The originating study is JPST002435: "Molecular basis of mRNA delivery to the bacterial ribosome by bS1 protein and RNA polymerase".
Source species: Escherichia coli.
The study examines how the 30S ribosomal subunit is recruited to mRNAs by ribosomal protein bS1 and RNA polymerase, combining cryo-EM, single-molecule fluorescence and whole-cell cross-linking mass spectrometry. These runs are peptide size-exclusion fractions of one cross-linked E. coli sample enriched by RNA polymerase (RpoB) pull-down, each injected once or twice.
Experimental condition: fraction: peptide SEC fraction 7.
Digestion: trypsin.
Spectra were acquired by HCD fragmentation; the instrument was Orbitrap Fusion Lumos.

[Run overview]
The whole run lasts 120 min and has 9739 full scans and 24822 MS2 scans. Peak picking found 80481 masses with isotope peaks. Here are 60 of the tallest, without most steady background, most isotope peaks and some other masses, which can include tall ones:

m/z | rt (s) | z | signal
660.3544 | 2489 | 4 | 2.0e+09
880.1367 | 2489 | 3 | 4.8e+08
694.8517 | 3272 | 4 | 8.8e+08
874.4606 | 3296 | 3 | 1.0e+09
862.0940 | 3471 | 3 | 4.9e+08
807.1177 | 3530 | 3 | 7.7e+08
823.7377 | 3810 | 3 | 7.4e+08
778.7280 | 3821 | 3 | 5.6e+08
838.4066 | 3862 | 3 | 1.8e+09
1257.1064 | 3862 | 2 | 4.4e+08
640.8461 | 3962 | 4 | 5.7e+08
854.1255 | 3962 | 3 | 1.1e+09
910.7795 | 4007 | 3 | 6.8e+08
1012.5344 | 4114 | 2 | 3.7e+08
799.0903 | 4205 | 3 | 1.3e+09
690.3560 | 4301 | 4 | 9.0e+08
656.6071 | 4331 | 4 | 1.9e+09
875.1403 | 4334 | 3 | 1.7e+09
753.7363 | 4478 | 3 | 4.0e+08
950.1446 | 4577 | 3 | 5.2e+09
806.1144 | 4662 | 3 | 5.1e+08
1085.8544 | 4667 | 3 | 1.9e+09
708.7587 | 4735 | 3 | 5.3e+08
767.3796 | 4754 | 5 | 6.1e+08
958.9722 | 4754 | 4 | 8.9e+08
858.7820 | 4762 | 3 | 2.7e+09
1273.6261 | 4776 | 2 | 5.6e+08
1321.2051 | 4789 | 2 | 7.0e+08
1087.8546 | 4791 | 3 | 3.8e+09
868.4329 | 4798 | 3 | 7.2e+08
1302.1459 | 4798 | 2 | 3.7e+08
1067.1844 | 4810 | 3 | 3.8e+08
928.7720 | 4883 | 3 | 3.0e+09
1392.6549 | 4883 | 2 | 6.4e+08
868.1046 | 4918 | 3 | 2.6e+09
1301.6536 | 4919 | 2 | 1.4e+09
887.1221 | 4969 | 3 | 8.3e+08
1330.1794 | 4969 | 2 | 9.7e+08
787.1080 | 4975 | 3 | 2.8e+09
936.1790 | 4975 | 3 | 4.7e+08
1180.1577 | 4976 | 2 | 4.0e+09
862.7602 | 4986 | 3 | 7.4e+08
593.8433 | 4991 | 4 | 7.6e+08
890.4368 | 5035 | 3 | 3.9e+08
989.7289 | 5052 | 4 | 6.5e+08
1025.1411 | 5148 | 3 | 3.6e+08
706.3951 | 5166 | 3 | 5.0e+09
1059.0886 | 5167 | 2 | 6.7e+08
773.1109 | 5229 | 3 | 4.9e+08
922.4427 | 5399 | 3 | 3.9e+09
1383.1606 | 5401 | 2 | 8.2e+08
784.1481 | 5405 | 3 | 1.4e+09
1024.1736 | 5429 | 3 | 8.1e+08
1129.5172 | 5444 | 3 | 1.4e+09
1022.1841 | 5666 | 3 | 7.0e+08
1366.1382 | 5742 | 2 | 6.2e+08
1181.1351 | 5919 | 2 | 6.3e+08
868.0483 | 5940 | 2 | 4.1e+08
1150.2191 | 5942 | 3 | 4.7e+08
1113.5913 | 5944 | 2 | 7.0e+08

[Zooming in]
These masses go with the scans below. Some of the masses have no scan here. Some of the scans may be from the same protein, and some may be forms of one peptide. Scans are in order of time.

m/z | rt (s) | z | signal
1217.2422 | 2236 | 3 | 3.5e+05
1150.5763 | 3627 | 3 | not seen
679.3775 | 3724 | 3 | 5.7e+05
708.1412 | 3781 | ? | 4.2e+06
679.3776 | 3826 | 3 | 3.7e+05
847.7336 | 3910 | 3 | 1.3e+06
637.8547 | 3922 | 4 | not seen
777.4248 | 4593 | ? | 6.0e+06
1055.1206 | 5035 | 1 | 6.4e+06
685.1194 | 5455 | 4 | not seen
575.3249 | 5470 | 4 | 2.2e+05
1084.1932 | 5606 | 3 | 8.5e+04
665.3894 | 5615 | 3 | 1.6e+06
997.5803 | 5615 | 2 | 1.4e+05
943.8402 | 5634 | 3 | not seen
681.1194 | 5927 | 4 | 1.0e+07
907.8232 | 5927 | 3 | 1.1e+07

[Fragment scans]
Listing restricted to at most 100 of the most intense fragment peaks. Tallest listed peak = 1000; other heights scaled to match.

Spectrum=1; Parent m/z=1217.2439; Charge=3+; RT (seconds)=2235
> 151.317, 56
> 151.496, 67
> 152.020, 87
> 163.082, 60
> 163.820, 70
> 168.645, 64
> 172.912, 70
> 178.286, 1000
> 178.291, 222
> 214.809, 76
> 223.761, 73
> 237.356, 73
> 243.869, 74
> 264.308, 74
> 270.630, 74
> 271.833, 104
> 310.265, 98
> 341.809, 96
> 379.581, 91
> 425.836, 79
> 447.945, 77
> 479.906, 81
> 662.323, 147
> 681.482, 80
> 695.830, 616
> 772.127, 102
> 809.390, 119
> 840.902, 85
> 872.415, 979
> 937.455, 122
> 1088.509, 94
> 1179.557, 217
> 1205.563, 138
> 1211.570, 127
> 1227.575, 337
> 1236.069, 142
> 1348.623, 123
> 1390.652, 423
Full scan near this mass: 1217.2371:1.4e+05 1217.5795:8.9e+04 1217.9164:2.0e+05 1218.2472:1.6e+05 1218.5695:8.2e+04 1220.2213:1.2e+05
Top candidate: unassigned

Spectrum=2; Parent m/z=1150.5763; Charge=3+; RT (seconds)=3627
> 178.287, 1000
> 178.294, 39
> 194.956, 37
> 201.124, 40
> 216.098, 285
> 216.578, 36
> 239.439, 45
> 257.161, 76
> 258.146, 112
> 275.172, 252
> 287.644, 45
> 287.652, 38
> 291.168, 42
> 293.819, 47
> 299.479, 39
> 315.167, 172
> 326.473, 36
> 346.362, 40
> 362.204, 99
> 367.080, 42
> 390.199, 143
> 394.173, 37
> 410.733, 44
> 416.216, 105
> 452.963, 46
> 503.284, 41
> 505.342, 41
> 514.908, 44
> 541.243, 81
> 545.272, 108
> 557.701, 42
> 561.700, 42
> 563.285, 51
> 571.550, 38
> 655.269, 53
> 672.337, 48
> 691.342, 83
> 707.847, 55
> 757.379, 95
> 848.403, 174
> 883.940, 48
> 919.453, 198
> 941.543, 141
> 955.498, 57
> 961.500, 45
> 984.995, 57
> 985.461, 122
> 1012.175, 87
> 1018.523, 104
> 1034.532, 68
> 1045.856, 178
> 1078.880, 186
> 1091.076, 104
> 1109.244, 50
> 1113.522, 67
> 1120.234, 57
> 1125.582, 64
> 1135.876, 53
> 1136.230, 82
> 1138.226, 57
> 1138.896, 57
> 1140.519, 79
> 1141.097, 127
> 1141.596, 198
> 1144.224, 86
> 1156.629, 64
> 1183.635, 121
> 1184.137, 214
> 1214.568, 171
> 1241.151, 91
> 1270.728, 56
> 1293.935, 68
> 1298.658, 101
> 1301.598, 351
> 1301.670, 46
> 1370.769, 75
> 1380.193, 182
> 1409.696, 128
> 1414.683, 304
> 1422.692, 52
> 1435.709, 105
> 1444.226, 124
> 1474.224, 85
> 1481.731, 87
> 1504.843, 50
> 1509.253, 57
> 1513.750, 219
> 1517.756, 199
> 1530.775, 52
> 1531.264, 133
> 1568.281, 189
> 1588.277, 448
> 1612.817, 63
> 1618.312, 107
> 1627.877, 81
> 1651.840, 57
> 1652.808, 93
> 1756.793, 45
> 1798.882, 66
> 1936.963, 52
Top candidate: SQVTFQYDDGKIVGIDAVVLSTQHSEEIDQK
Est. probability: 99%
Protein: S-adenosylmethionine synthase (metK, P0A819)
Assignments:
ion	m/z
y2+	275.172
y3+	390.199
y4+	503.284
y7+	848.403
y8+	985.461
y9+	1113.522
y10+	1214.568
y11+	1301.598
y12+	1414.683
y12++	707.847
y13+	1513.750
y13++	757.379
y14+	1612.817
y16+	1798.882
y18++	984.995
y19++	1034.532
y20++	1091.076
y22++	1183.635
y23++	1241.151
y24++	1298.658
y25++	1380.193
y26++	1444.226
y27++	1517.756
y28++	1568.281
y28+++	1045.856
y29+++	1078.880
b2+	216.098
b3+	315.167
b4+	416.216
b5+	563.285
b6+	691.342
b13+	1481.731
b15+	1651.840
b16++	883.940
b17++	919.453
b18+	1936.963
b19++	1018.523
b24++	1301.670
b26++	1409.696
b27++	1474.224
b28++	1530.775
b29++	1588.277
y2-H2O+	257.161
y2-NH3+	258.146
y26-NH3++	1435.709
y27-NH3++	1509.253
b5-H2O+	545.272
int VT	201.124
y22++ 13C	1184.137
b28++ 13C	1531.264

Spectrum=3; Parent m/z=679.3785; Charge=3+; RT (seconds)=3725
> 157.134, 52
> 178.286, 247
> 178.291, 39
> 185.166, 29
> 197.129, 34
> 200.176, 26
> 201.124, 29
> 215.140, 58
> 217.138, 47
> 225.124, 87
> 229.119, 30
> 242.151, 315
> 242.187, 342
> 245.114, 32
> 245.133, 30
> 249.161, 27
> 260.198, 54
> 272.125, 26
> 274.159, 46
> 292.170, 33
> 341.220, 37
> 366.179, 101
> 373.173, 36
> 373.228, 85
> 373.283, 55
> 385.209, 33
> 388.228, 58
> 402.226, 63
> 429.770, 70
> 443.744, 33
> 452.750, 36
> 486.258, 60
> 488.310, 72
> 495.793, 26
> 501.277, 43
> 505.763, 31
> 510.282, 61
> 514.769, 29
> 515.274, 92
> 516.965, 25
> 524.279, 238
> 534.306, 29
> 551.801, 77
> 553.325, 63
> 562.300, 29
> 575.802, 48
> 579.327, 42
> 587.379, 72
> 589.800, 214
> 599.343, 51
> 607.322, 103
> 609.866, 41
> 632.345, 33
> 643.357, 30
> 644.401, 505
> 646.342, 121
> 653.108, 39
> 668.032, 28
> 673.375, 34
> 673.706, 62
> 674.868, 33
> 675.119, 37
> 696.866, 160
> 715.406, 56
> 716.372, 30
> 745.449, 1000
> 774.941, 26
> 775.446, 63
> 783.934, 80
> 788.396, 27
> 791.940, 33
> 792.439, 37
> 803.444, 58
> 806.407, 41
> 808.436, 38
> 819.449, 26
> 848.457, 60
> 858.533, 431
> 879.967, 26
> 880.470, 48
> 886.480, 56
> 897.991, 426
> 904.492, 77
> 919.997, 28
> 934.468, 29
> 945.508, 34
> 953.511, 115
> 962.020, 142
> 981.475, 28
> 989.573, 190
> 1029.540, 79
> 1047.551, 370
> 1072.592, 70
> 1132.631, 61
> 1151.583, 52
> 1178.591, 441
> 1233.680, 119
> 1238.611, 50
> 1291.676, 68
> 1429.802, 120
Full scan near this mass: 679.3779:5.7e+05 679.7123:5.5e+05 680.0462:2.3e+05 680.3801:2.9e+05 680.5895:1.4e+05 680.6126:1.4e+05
Top candidate: IQVEHPVTE[Methyl]MITGVDLIK
Est. probability: 90%
Protein: Biotin carboxylase (accC, P24182)
Assignments:
ion	m/z
y2+	260.198
y3+	373.283
y4+	488.310
y5+	587.379
y6+	644.401
y7+	745.449
y7++	373.228
y8+	858.533
y8++	429.770
y9+	989.573
y10+	1132.631
y11+	1233.680
y13+	1429.802
y13++	715.406
y14++	783.934
y15++	848.457
y16++	897.991
y17++	962.020
b2+	242.151
b3+	341.220
b5+	607.322
b7+	803.444
b7++	402.226
b8+	904.492
b8++	452.750
b9+	1047.551
b9++	524.279
b10+	1178.591
b10++	589.800
b11+	1291.676
b11++	646.342
b12++	696.866
b17++	945.508
y2-H2O+	242.187
y17-NH3++	953.511
b2-NH3+	225.124
b8-H2O+	886.480
b8-H2O++	443.744
b9-H2O+	1029.540
b9-H2O++	515.274
b13-H2O++	716.372
b16-H2O++	879.967
a5+	579.327
a7+	775.446
precursor-H2O+++	673.375
precursor-NH3+++	673.706
int PV	197.129
int VT	201.124
int IT	215.140
int MI-CO	217.138
int VE	229.119
int TE[Methyl]	245.114
int MI	245.133
int GVD	272.125
int VEH	366.179
int TGVD	373.173
int GVDL	385.209
b16-H2O++ 13C	880.470

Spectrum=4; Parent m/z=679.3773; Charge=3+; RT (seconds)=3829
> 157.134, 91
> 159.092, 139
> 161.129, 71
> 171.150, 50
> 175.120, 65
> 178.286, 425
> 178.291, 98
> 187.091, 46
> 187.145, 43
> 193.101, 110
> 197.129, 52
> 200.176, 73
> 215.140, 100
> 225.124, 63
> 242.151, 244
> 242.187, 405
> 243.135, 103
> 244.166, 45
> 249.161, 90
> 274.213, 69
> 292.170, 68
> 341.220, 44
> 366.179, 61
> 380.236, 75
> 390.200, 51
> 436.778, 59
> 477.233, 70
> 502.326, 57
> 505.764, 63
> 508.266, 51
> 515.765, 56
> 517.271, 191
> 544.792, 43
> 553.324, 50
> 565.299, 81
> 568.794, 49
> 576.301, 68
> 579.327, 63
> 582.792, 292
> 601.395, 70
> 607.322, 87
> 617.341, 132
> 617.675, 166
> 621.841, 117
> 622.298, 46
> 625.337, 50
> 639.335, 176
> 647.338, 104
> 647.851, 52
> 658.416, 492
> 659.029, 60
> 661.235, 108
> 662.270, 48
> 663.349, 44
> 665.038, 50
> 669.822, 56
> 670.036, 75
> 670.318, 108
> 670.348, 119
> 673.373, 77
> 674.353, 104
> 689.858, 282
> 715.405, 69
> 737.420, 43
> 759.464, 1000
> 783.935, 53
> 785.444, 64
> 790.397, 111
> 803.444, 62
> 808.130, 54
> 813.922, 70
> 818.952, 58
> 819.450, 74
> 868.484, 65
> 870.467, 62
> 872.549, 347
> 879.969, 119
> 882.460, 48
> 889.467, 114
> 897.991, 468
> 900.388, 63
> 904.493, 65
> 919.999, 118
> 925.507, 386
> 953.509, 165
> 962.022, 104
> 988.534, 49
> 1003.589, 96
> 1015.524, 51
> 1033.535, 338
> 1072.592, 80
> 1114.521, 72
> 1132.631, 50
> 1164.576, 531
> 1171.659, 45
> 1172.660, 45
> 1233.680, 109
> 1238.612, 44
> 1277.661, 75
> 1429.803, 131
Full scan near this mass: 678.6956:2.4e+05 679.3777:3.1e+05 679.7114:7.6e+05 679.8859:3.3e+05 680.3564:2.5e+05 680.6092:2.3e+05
Top candidate: not identified

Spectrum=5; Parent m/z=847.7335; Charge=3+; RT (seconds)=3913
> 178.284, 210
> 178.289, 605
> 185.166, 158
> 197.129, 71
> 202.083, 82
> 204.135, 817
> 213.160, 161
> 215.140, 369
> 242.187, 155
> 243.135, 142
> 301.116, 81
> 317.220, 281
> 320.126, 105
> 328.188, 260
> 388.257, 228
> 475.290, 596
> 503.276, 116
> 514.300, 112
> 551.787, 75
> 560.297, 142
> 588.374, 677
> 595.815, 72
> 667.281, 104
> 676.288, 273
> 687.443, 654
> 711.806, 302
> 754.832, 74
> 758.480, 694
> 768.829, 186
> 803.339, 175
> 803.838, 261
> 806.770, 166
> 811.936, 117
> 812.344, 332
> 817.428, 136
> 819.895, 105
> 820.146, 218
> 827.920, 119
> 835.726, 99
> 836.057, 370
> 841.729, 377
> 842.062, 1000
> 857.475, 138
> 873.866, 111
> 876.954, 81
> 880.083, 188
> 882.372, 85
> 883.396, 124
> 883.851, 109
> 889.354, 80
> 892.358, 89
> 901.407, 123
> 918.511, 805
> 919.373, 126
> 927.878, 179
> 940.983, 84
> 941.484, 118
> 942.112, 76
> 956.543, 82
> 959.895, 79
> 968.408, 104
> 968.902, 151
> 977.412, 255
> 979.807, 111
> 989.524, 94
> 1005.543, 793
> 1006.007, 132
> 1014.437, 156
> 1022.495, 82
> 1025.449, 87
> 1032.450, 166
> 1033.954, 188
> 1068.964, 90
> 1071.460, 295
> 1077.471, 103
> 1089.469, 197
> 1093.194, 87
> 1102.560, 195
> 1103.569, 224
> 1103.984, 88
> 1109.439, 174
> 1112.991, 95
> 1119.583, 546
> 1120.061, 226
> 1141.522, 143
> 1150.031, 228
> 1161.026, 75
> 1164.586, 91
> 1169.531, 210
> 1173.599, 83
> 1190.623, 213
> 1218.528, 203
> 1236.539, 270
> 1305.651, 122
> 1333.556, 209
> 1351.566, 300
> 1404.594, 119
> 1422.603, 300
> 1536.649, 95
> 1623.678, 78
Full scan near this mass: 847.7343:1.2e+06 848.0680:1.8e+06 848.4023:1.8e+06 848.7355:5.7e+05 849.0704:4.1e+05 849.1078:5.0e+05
Top candidate: EIGYVHSDMGFDANSC[Carbamidomethyl]AVLSAIGK
Est. probability: 99%
Protein: S-adenosylmethionine synthase (metK, P0A819)
Assignments:
ion	m/z
y2+	204.135
y3+	317.220
y4+	388.257
y5+	475.290
y6+	588.374
y7+	687.443
y8+	758.480
y9+	918.511
y10+	1005.543
y10++	503.276
y11+	1119.583
y11++	560.297
y12+	1190.623
y12++	595.815
y13+	1305.651
y22++	1150.031
b2+	243.135
b8+	901.407
b9+	1032.450
b10+	1089.469
b11+	1236.539
b12+	1351.566
b12++	676.288
b13+	1422.603
b13++	711.806
b14+	1536.649
b14++	768.829
b15+	1623.678
b15++	812.344
b16++	892.358
b17++	927.878
b18++	977.412
b19++	1033.954
b20++	1077.471
b21++	1112.991
b22++	1169.531
y11-NH3+	1102.560
y11-NH3++	551.787
y12-NH3+	1173.599
y22-NH3++	1141.522
b8-H2O+	883.396
b9-H2O+	1014.437
b10-H2O+	1071.460
b11-H2O+	1218.528
b12-H2O+	1333.556
b12-H2O++	667.281
b13-H2O+	1404.594
b15-H2O++	803.339
b15-NH3++	803.838
b16-NH3++	883.851
b17-NH3++	919.373
b18-H2O++	968.408
b18-NH3++	968.902
b19-NH3++	1025.449
b20-NH3++	1068.964
b21-H2O++	1103.984
b22-NH3++	1161.026
a2+	215.140
precursor-H2O+++	841.729
precursor-NH3+++	842.062
int VL-CO	185.166
int NS	202.083
int VL	213.160
int DAN	301.116
int GFD	320.126
y11-NH3+ 13C	1103.569

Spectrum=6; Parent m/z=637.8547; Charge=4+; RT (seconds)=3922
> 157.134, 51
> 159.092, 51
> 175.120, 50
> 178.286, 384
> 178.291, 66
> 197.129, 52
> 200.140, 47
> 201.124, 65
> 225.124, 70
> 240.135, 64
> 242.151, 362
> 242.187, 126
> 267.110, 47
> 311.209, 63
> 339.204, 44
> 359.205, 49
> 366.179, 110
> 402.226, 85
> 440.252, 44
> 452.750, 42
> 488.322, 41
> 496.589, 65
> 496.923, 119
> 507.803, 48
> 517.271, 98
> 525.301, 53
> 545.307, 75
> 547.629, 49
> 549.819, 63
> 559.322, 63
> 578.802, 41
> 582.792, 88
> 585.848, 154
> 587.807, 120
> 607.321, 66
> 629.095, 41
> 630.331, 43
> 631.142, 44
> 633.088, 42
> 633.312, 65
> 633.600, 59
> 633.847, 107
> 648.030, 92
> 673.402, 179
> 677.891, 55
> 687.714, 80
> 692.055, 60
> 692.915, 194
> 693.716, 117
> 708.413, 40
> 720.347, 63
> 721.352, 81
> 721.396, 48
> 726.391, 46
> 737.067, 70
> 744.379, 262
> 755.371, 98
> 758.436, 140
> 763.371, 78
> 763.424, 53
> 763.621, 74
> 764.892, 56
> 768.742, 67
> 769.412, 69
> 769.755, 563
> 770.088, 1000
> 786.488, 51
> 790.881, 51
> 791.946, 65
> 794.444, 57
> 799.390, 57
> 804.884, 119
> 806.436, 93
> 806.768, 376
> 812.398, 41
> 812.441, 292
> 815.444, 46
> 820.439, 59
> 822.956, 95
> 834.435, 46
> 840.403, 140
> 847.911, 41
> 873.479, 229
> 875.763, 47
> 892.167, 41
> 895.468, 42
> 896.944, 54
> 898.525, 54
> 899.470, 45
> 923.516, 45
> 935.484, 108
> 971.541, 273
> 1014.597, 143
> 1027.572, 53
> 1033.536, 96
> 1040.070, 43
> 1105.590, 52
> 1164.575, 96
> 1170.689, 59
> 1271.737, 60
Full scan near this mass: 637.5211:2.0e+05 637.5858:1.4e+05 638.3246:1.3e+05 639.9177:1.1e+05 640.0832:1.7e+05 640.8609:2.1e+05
Against scan 3, this peptide measures about 512.28 Da heavier. The peaks in common include scan 3's b2+, b5+, b7++ and b8++. Moved by the same mass, divided by the ion's charge: scan 3's y13++ to 971.541 (y17++ here), y14++ to 1040.070 (y18++ here).
Top candidate: IQVEHPVTEMITGVDLIKEQLR
Est. probability: 99%
Protein: Biotin carboxylase (accC, P24182)
Assignments:
ion	m/z
y1+	175.120
y4+	545.307
y5+	673.402
y6+	786.488
y8+	1014.597
y8++	507.803
y10+	1170.689
y10++	585.848
y11+	1271.737
y12++	692.915
y13++	758.436
y14++	822.956
y15++	873.479
y17++	971.541
y17+++	648.030
y18++	1040.070
y18+++	693.716
y20+++	769.755
y21+++	812.441
b2+	242.151
b5+	607.321
b7++	402.226
b8++	452.750
b9+	1033.536
b9++	517.271
b10+	1164.575
b10++	582.792
b2-NH3+	225.124
b11-H2O++	630.331
precursor-NH3++++	633.600
int VEH	366.179
precursor-NH3++++ 13C	633.847
y20+++ 13C	770.088

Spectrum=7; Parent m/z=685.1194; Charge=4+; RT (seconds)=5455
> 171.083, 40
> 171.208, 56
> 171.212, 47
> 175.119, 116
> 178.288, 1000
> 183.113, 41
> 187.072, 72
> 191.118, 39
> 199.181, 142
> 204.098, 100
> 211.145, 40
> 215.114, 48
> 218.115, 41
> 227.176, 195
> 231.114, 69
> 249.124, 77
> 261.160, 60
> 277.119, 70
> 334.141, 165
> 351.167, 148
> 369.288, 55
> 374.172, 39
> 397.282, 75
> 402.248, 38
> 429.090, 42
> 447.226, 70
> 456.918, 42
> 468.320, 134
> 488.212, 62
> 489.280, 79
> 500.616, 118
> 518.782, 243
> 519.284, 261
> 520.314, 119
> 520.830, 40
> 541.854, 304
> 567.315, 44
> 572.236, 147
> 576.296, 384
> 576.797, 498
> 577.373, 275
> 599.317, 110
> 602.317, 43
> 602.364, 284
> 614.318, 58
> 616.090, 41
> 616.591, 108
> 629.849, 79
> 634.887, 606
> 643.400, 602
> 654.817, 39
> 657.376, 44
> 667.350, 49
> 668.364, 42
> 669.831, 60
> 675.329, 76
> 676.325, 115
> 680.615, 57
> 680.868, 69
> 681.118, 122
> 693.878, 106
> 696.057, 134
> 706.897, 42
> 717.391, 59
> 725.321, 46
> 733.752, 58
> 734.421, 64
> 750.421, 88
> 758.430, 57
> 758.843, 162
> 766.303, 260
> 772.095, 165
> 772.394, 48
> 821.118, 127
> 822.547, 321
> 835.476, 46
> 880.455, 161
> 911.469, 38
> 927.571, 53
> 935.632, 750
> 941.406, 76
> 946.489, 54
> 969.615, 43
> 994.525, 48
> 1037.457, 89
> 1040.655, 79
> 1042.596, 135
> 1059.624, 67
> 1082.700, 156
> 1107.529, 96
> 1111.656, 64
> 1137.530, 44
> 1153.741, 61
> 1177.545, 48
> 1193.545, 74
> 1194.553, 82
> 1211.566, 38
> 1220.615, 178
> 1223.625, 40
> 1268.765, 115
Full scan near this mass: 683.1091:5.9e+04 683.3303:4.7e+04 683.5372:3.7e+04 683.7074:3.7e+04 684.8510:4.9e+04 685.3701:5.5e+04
Top candidate: EFFDLRPYGLIQM[Oxidation]LDLLHPIYK
Est. probability: 90%
Protein: S-adenosylmethionine synthase (metK, P0A819)
Assignments:
ion	m/z
y4+	520.314
y5+	657.376
y9+	1111.656
y10++	629.849
y11++	693.878
y12++	750.421
y12+++	500.616
y14++	835.476
y17+++	696.057
y18+++	733.752
y19+++	772.095
y20+++	821.118
y20++++	616.090
b2+	277.119
b9-H2O+	1107.529
b10-H2O+	1220.615
b11-H2O++	667.350
a2+	249.124
precursor-H2O++++	680.615
precursor-H2O++++ 13C	680.868
precursor-H2O++++ 13C2	681.118

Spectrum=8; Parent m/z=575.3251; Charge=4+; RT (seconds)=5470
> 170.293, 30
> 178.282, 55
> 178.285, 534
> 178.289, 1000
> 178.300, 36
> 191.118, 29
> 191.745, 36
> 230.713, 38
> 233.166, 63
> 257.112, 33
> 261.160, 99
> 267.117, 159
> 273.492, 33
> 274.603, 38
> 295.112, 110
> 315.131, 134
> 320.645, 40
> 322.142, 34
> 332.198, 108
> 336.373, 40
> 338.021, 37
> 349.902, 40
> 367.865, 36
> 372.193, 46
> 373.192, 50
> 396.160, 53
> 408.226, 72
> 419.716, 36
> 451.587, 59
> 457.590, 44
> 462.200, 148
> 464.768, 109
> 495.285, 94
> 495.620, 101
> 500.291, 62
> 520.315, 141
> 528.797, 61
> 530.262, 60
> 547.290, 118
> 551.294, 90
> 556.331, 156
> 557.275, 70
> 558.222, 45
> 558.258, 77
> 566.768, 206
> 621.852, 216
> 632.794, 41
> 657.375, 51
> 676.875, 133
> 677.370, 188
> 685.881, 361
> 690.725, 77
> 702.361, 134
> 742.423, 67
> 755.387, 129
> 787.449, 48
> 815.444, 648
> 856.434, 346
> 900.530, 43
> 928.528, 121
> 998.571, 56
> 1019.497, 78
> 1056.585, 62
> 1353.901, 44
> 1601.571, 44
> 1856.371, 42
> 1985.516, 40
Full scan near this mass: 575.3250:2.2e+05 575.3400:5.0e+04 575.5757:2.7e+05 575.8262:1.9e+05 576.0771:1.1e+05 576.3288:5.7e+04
Top candidate: DLRPYGLIQMLDLLHPIYK
Est. probability: 99%
Protein: S-adenosylmethionine synthase (metK, P0A819)
Assignments:
ion	m/z
y4+	520.315
y5+	657.375
y8+	998.571
y9++	556.331
y10++	621.852
y11++	685.881
y11+++	457.590
y12++	742.423
y12+++	495.285
y17+++	690.725
b6+	702.361
b7+	815.444
b7++	408.226
b8+	928.528
b8++	464.768
b9+	1056.585
b9++	528.797
y11-H2O++	676.875
y11-NH3++	677.370
a7+	787.449
a8+	900.530
int IQM	373.192
y12+++ 13C	495.620

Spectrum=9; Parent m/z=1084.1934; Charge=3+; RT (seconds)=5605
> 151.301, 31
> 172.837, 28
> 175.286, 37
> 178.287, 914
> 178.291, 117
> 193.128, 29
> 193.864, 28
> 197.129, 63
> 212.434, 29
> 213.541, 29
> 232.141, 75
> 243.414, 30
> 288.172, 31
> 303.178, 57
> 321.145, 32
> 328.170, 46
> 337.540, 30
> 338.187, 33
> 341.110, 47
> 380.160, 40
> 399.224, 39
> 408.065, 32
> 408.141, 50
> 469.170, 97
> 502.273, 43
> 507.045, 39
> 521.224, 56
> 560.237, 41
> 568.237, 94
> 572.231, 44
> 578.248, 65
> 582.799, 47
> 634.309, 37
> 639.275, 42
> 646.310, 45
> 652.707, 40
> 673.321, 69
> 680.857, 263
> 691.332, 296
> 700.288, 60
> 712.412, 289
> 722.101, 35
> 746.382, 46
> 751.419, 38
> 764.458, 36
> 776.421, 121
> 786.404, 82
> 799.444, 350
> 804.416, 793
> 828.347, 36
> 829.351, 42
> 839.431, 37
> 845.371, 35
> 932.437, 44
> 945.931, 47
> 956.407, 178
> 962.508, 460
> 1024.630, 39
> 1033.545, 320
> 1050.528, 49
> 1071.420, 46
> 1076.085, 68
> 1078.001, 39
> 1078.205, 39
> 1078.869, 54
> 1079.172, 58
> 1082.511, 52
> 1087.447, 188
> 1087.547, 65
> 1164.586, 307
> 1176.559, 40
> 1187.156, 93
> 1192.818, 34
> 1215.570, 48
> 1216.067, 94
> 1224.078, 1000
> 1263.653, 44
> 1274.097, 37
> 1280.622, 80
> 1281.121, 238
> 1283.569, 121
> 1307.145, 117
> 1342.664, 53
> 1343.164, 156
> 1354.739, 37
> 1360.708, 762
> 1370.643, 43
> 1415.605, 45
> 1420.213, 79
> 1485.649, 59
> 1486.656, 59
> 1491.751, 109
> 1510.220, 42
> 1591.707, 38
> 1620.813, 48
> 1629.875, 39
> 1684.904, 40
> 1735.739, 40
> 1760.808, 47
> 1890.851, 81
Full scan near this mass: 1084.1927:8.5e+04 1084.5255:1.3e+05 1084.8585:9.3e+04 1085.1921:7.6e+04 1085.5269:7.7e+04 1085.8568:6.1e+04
Top candidate: GIEYDLLPWC[Carbamidomethyl]QQQQMPVMAYSPLAQAGR
Est. probability: 99%
Protein: Methylglyoxal reductase YeaE (yeaE, P76234)
Assignments:
ion	m/z
y2+	232.141
y3+	303.178
y5+	502.273
y7+	712.412
y8+	799.444
y9+	962.508
y10+	1033.545
y11+	1164.586
y11++	582.799
y12+	1263.653
y13+	1360.708
y13++	680.857
y14+	1491.751
y14++	746.382
y19++	1082.511
y21++	1224.078
y22++	1280.622
b5+	578.248
b6+	691.332
b7+	804.416
b9+	1087.547
b15+	1890.851
y21-NH3++	1215.570
b5-H2O+	560.237
b6-H2O+	673.321
b7-H2O+	786.404
a7+	776.421
int PV	197.129
int MPV	328.170
int EYD	408.141
int IEYD	521.224
int PWC[Carbamidomethyl]Q	572.231
int PWC[Carbamidomethyl]QQ	700.288
int PWC[Carbamidomethyl]QQQ	828.347
y21-NH3++ 13C	1216.067
y22++ 13C	1281.121

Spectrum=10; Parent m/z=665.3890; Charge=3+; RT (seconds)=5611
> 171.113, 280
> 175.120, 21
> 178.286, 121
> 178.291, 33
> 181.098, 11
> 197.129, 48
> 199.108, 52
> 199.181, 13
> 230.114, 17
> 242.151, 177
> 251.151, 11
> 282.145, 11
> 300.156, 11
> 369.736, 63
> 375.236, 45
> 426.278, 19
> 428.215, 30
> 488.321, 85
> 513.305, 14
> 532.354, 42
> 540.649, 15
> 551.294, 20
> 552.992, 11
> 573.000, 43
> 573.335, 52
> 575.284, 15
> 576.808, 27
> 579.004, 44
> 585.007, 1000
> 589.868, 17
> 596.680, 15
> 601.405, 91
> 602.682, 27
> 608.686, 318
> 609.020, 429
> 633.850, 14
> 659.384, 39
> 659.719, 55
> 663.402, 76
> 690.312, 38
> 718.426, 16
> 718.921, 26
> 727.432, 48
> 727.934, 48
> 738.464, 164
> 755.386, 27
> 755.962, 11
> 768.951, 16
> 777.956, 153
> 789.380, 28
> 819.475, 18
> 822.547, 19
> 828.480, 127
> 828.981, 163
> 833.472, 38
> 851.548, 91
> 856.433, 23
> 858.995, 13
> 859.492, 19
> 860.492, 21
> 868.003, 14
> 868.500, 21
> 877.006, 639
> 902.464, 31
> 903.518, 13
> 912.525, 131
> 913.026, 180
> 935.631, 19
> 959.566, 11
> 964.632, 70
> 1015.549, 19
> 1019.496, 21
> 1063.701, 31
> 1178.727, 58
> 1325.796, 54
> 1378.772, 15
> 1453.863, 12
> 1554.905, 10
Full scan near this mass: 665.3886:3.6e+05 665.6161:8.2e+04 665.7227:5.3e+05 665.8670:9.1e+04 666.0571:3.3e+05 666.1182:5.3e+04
Top candidate: GLAPTTQFDVLIHILSLR
Est. probability: 99%
Protein: Dye-decolorizing peroxidase YfeX (yfeX, Q8XBI9)
Assignments:
ion	m/z
y1+	175.120
y3+	375.236
y4+	488.321
y5+	601.405
y6+	738.464
y6++	369.736
y7+	851.548
y7++	426.278
y8+	964.632
y9+	1063.701
y9++	532.354
y10+	1178.727
y10++	589.868
y11+	1325.796
y11++	663.402
y12+	1453.863
y12++	727.432
y13+	1554.905
y13++	777.956
y14++	828.480
y15++	877.006
y15+++	585.007
y16++	912.525
y16+++	608.686
b2+	171.113
b3+	242.151
y12-H2O++	718.426
y12-NH3++	718.921
y13-H2O++	768.951
y14-H2O++	819.475
y15-H2O++	868.003
y15-NH3++	868.500
y16-H2O++	903.518
precursor-H2O+++	659.384
precursor-NH3+++	659.719
int PT-H2O	181.098
int PT	199.108
int TQ	230.114
int IH	251.151
int PTT-H2O	282.145
int PTT	300.156
int PTTQ	428.215
int PTTQF	575.284
int PTTQFD	690.312
y16+++ 13C	609.020
y12++ 13C	727.934
y14++ 13C	828.981
y16++ 13C	913.026
Probably mixed in: ILGLKPTVIFADQIMYTGFAYAAR, 4+, precursor 665.62. Ions: y5+ 551.294, y7+ 755.386, b8+ 822.547, y8+ 856.433, b9+ 935.631, y9+ 1019.496

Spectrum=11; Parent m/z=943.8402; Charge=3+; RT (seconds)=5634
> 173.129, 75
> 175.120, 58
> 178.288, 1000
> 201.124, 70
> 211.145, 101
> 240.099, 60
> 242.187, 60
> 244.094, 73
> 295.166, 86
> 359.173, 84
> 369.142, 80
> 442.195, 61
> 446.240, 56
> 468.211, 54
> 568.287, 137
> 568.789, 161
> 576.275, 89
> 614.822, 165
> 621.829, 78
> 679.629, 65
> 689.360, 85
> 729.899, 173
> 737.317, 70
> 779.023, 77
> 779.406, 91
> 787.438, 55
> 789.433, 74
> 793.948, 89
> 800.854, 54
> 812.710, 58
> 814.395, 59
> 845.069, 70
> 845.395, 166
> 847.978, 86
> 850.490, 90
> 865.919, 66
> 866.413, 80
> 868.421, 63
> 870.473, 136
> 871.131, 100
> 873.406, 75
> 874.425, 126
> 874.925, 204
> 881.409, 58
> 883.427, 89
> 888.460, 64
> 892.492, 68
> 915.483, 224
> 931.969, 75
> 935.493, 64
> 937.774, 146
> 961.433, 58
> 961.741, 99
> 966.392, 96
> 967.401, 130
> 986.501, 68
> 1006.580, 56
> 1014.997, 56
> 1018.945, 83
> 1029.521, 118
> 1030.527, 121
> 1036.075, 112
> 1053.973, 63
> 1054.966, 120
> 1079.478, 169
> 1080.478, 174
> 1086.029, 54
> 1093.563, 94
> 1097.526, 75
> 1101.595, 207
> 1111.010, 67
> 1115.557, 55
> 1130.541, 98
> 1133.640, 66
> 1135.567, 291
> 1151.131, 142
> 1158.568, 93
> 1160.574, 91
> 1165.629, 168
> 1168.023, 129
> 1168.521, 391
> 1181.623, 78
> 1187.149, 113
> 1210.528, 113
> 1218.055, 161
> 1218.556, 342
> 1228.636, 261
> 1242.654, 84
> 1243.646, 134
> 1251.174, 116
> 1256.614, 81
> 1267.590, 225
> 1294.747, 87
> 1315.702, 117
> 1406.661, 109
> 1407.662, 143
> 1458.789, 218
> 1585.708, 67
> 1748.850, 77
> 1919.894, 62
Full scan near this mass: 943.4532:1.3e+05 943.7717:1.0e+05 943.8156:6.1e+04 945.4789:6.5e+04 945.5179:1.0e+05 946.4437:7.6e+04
Top candidate: SLQEAVMEEIIKPILPAEW[Dioxidation]LTSATK
Est. probability: 25%
Could also be: something else (75%)
Protein: S-adenosylmethionine synthase (metK, P0A819), if the peptide is right
Assignments:
ion	m/z
y10+	1135.567
y10++	568.287
y13+	1458.789
y13++	729.899
y14++	793.948
y15++	850.490
y18++	1036.075
y19++	1101.595
y20++	1151.131
y22++	1251.174
b2+	201.124
b10+	1130.541
b15++	847.978
y22-NH3++	1242.654
a2+	173.129
y10++ 13C	568.789

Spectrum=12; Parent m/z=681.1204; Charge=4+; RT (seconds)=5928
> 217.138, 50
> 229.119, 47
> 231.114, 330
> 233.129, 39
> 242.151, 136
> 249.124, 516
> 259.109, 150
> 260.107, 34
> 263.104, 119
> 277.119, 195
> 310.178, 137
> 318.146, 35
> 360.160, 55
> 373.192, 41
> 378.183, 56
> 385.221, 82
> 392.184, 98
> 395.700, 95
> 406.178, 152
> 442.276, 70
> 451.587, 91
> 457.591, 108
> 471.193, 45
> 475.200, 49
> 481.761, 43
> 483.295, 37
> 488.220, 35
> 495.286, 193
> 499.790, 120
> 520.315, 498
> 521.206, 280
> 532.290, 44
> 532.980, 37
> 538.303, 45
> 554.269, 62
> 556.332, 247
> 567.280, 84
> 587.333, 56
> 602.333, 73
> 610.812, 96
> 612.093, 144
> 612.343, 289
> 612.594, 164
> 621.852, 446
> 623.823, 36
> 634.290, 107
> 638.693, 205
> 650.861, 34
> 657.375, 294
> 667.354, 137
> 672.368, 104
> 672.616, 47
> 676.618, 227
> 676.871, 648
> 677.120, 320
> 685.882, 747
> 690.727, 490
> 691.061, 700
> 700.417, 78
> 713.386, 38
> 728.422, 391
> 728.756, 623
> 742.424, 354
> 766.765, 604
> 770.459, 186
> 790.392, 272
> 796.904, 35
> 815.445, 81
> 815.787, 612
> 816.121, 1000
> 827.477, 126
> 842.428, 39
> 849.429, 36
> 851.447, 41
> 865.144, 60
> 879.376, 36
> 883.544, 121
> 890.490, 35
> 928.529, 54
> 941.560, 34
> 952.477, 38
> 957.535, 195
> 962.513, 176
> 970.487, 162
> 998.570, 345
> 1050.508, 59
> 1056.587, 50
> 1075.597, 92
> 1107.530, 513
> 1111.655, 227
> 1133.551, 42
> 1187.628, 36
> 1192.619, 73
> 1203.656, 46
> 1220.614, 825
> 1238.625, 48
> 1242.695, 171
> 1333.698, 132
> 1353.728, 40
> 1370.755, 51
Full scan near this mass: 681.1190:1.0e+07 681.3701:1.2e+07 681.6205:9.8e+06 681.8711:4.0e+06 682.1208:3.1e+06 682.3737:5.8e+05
Relative to scan 7, this peptide measures about 16.00 Da lighter. Shared peaks include that scan's b2+, y4+, y5+ and y9+. Shifted by that mass, divided by the ion's charge: that scan's y10++ to 621.852, y11++ to 685.882, y12++ to 742.424, y12+++ to 495.286, y14++ to 827.477.
Top candidate: EFFDLRPYGLIQMLDLLHPIYK
Est. probability: 99%
Protein: S-adenosylmethionine synthase (metK, P0A819)
Assignments:
ion	m/z
y2+	310.178
y4+	520.315
y5+	657.375
y6+	770.459
y7+	883.544
y7++	442.276
y8+	998.570
y8++	499.790
y9+	1111.655
y9++	556.332
y10+	1242.695
y10++	621.852
y11+	1370.755
y11++	685.882
y11+++	457.591
y12++	742.424
y12+++	495.286
y13+++	532.980
y14++	827.477
y16++	957.535
y16+++	638.693
y17+++	690.727
y18+++	728.422
y19+++	766.765
y20+++	815.787
y20++++	612.093
b2+	277.119
b10+	1238.625
y11-NH3+	1353.728
b2-H2O+	259.109
b3-H2O+	406.178
b4-H2O+	521.206
b5-H2O+	634.290
b6-H2O+	790.392
b6-H2O++	395.700
b8-H2O+	1050.508
b9-H2O+	1107.530
b9-H2O++	554.269
b10-H2O+	1220.614
b10-H2O++	610.812
b11-H2O+	1333.698
b11-H2O++	667.354
b13-H2O++	796.904
a2+	249.124
precursor-H2O++++	676.618
int DL	229.119
int IQ	242.151
int QM	260.107
int FD	263.104
int PYG	318.146
int MLD	360.160
int IQM	373.192
int DLR	385.221
int QMLD	488.220
int FDLR	532.290
y20++++ 13C	612.343
y20++++ 13C2	612.594
precursor-H2O++++ 13C	676.871
precursor-H2O++++ 13C2	677.120
y17+++ 13C	691.061
y18+++ 13C	728.756
y20+++ 13C	816.121

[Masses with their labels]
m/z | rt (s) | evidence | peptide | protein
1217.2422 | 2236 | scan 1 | unknown | -
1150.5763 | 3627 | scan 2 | SQVTFQYDDGKIVGIDAVVLSTQHSEEIDQK | metK
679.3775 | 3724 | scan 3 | IQVEHPVTE[Methyl]MITGVDLIK | accC
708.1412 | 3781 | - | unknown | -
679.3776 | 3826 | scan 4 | unknown | -
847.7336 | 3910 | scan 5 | EIGYVHSDMGFDANSC[Carbamidomethyl]AVLSAIGK | metK
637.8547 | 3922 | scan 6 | IQVEHPVTEMITGVDLIKEQLR | accC
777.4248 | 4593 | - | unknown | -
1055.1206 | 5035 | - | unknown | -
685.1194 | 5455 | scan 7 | EFFDLRPYGLIQM[Oxidation]LDLLHPIYK | metK
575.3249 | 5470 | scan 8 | DLRPYGLIQMLDLLHPIYK | metK
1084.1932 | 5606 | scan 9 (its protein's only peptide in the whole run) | GIEYDLLPWC[Carbamidomethyl]QQQQMPVMAYSPLAQAGR | yeaE (rests on one peptide)
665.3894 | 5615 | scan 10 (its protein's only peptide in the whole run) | GLAPTTQFDVLIHILSLR | yfeX (rests on one peptide)
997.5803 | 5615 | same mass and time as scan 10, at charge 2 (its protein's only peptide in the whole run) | GLAPTTQFDVLIHILSLR | yfeX (rests on one peptide)
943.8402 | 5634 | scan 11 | SLQEAVMEEIIKPILPAEW[Dioxidation]LTSATK (only a guess) | metK, if the peptide is right
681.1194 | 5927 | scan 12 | EFFDLRPYGLIQMLDLLHPIYK | metK
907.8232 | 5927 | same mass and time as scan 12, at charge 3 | EFFDLRPYGLIQMLDLLHPIYK | metK

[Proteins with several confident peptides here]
- Scans 2, 5, 7, 8 and 12: 4 peptides of S-adenosylmethionine synthase (metK, P0A819). These scans cover residues 75-98, 167-197 and 332-353 of its 384 residues. Scan 11 may belong here too.
- Scans 3 and 6: 2 peptides of Biotin carboxylase (accC, P24182). These scans cover residues 293-314 of its 449 residues.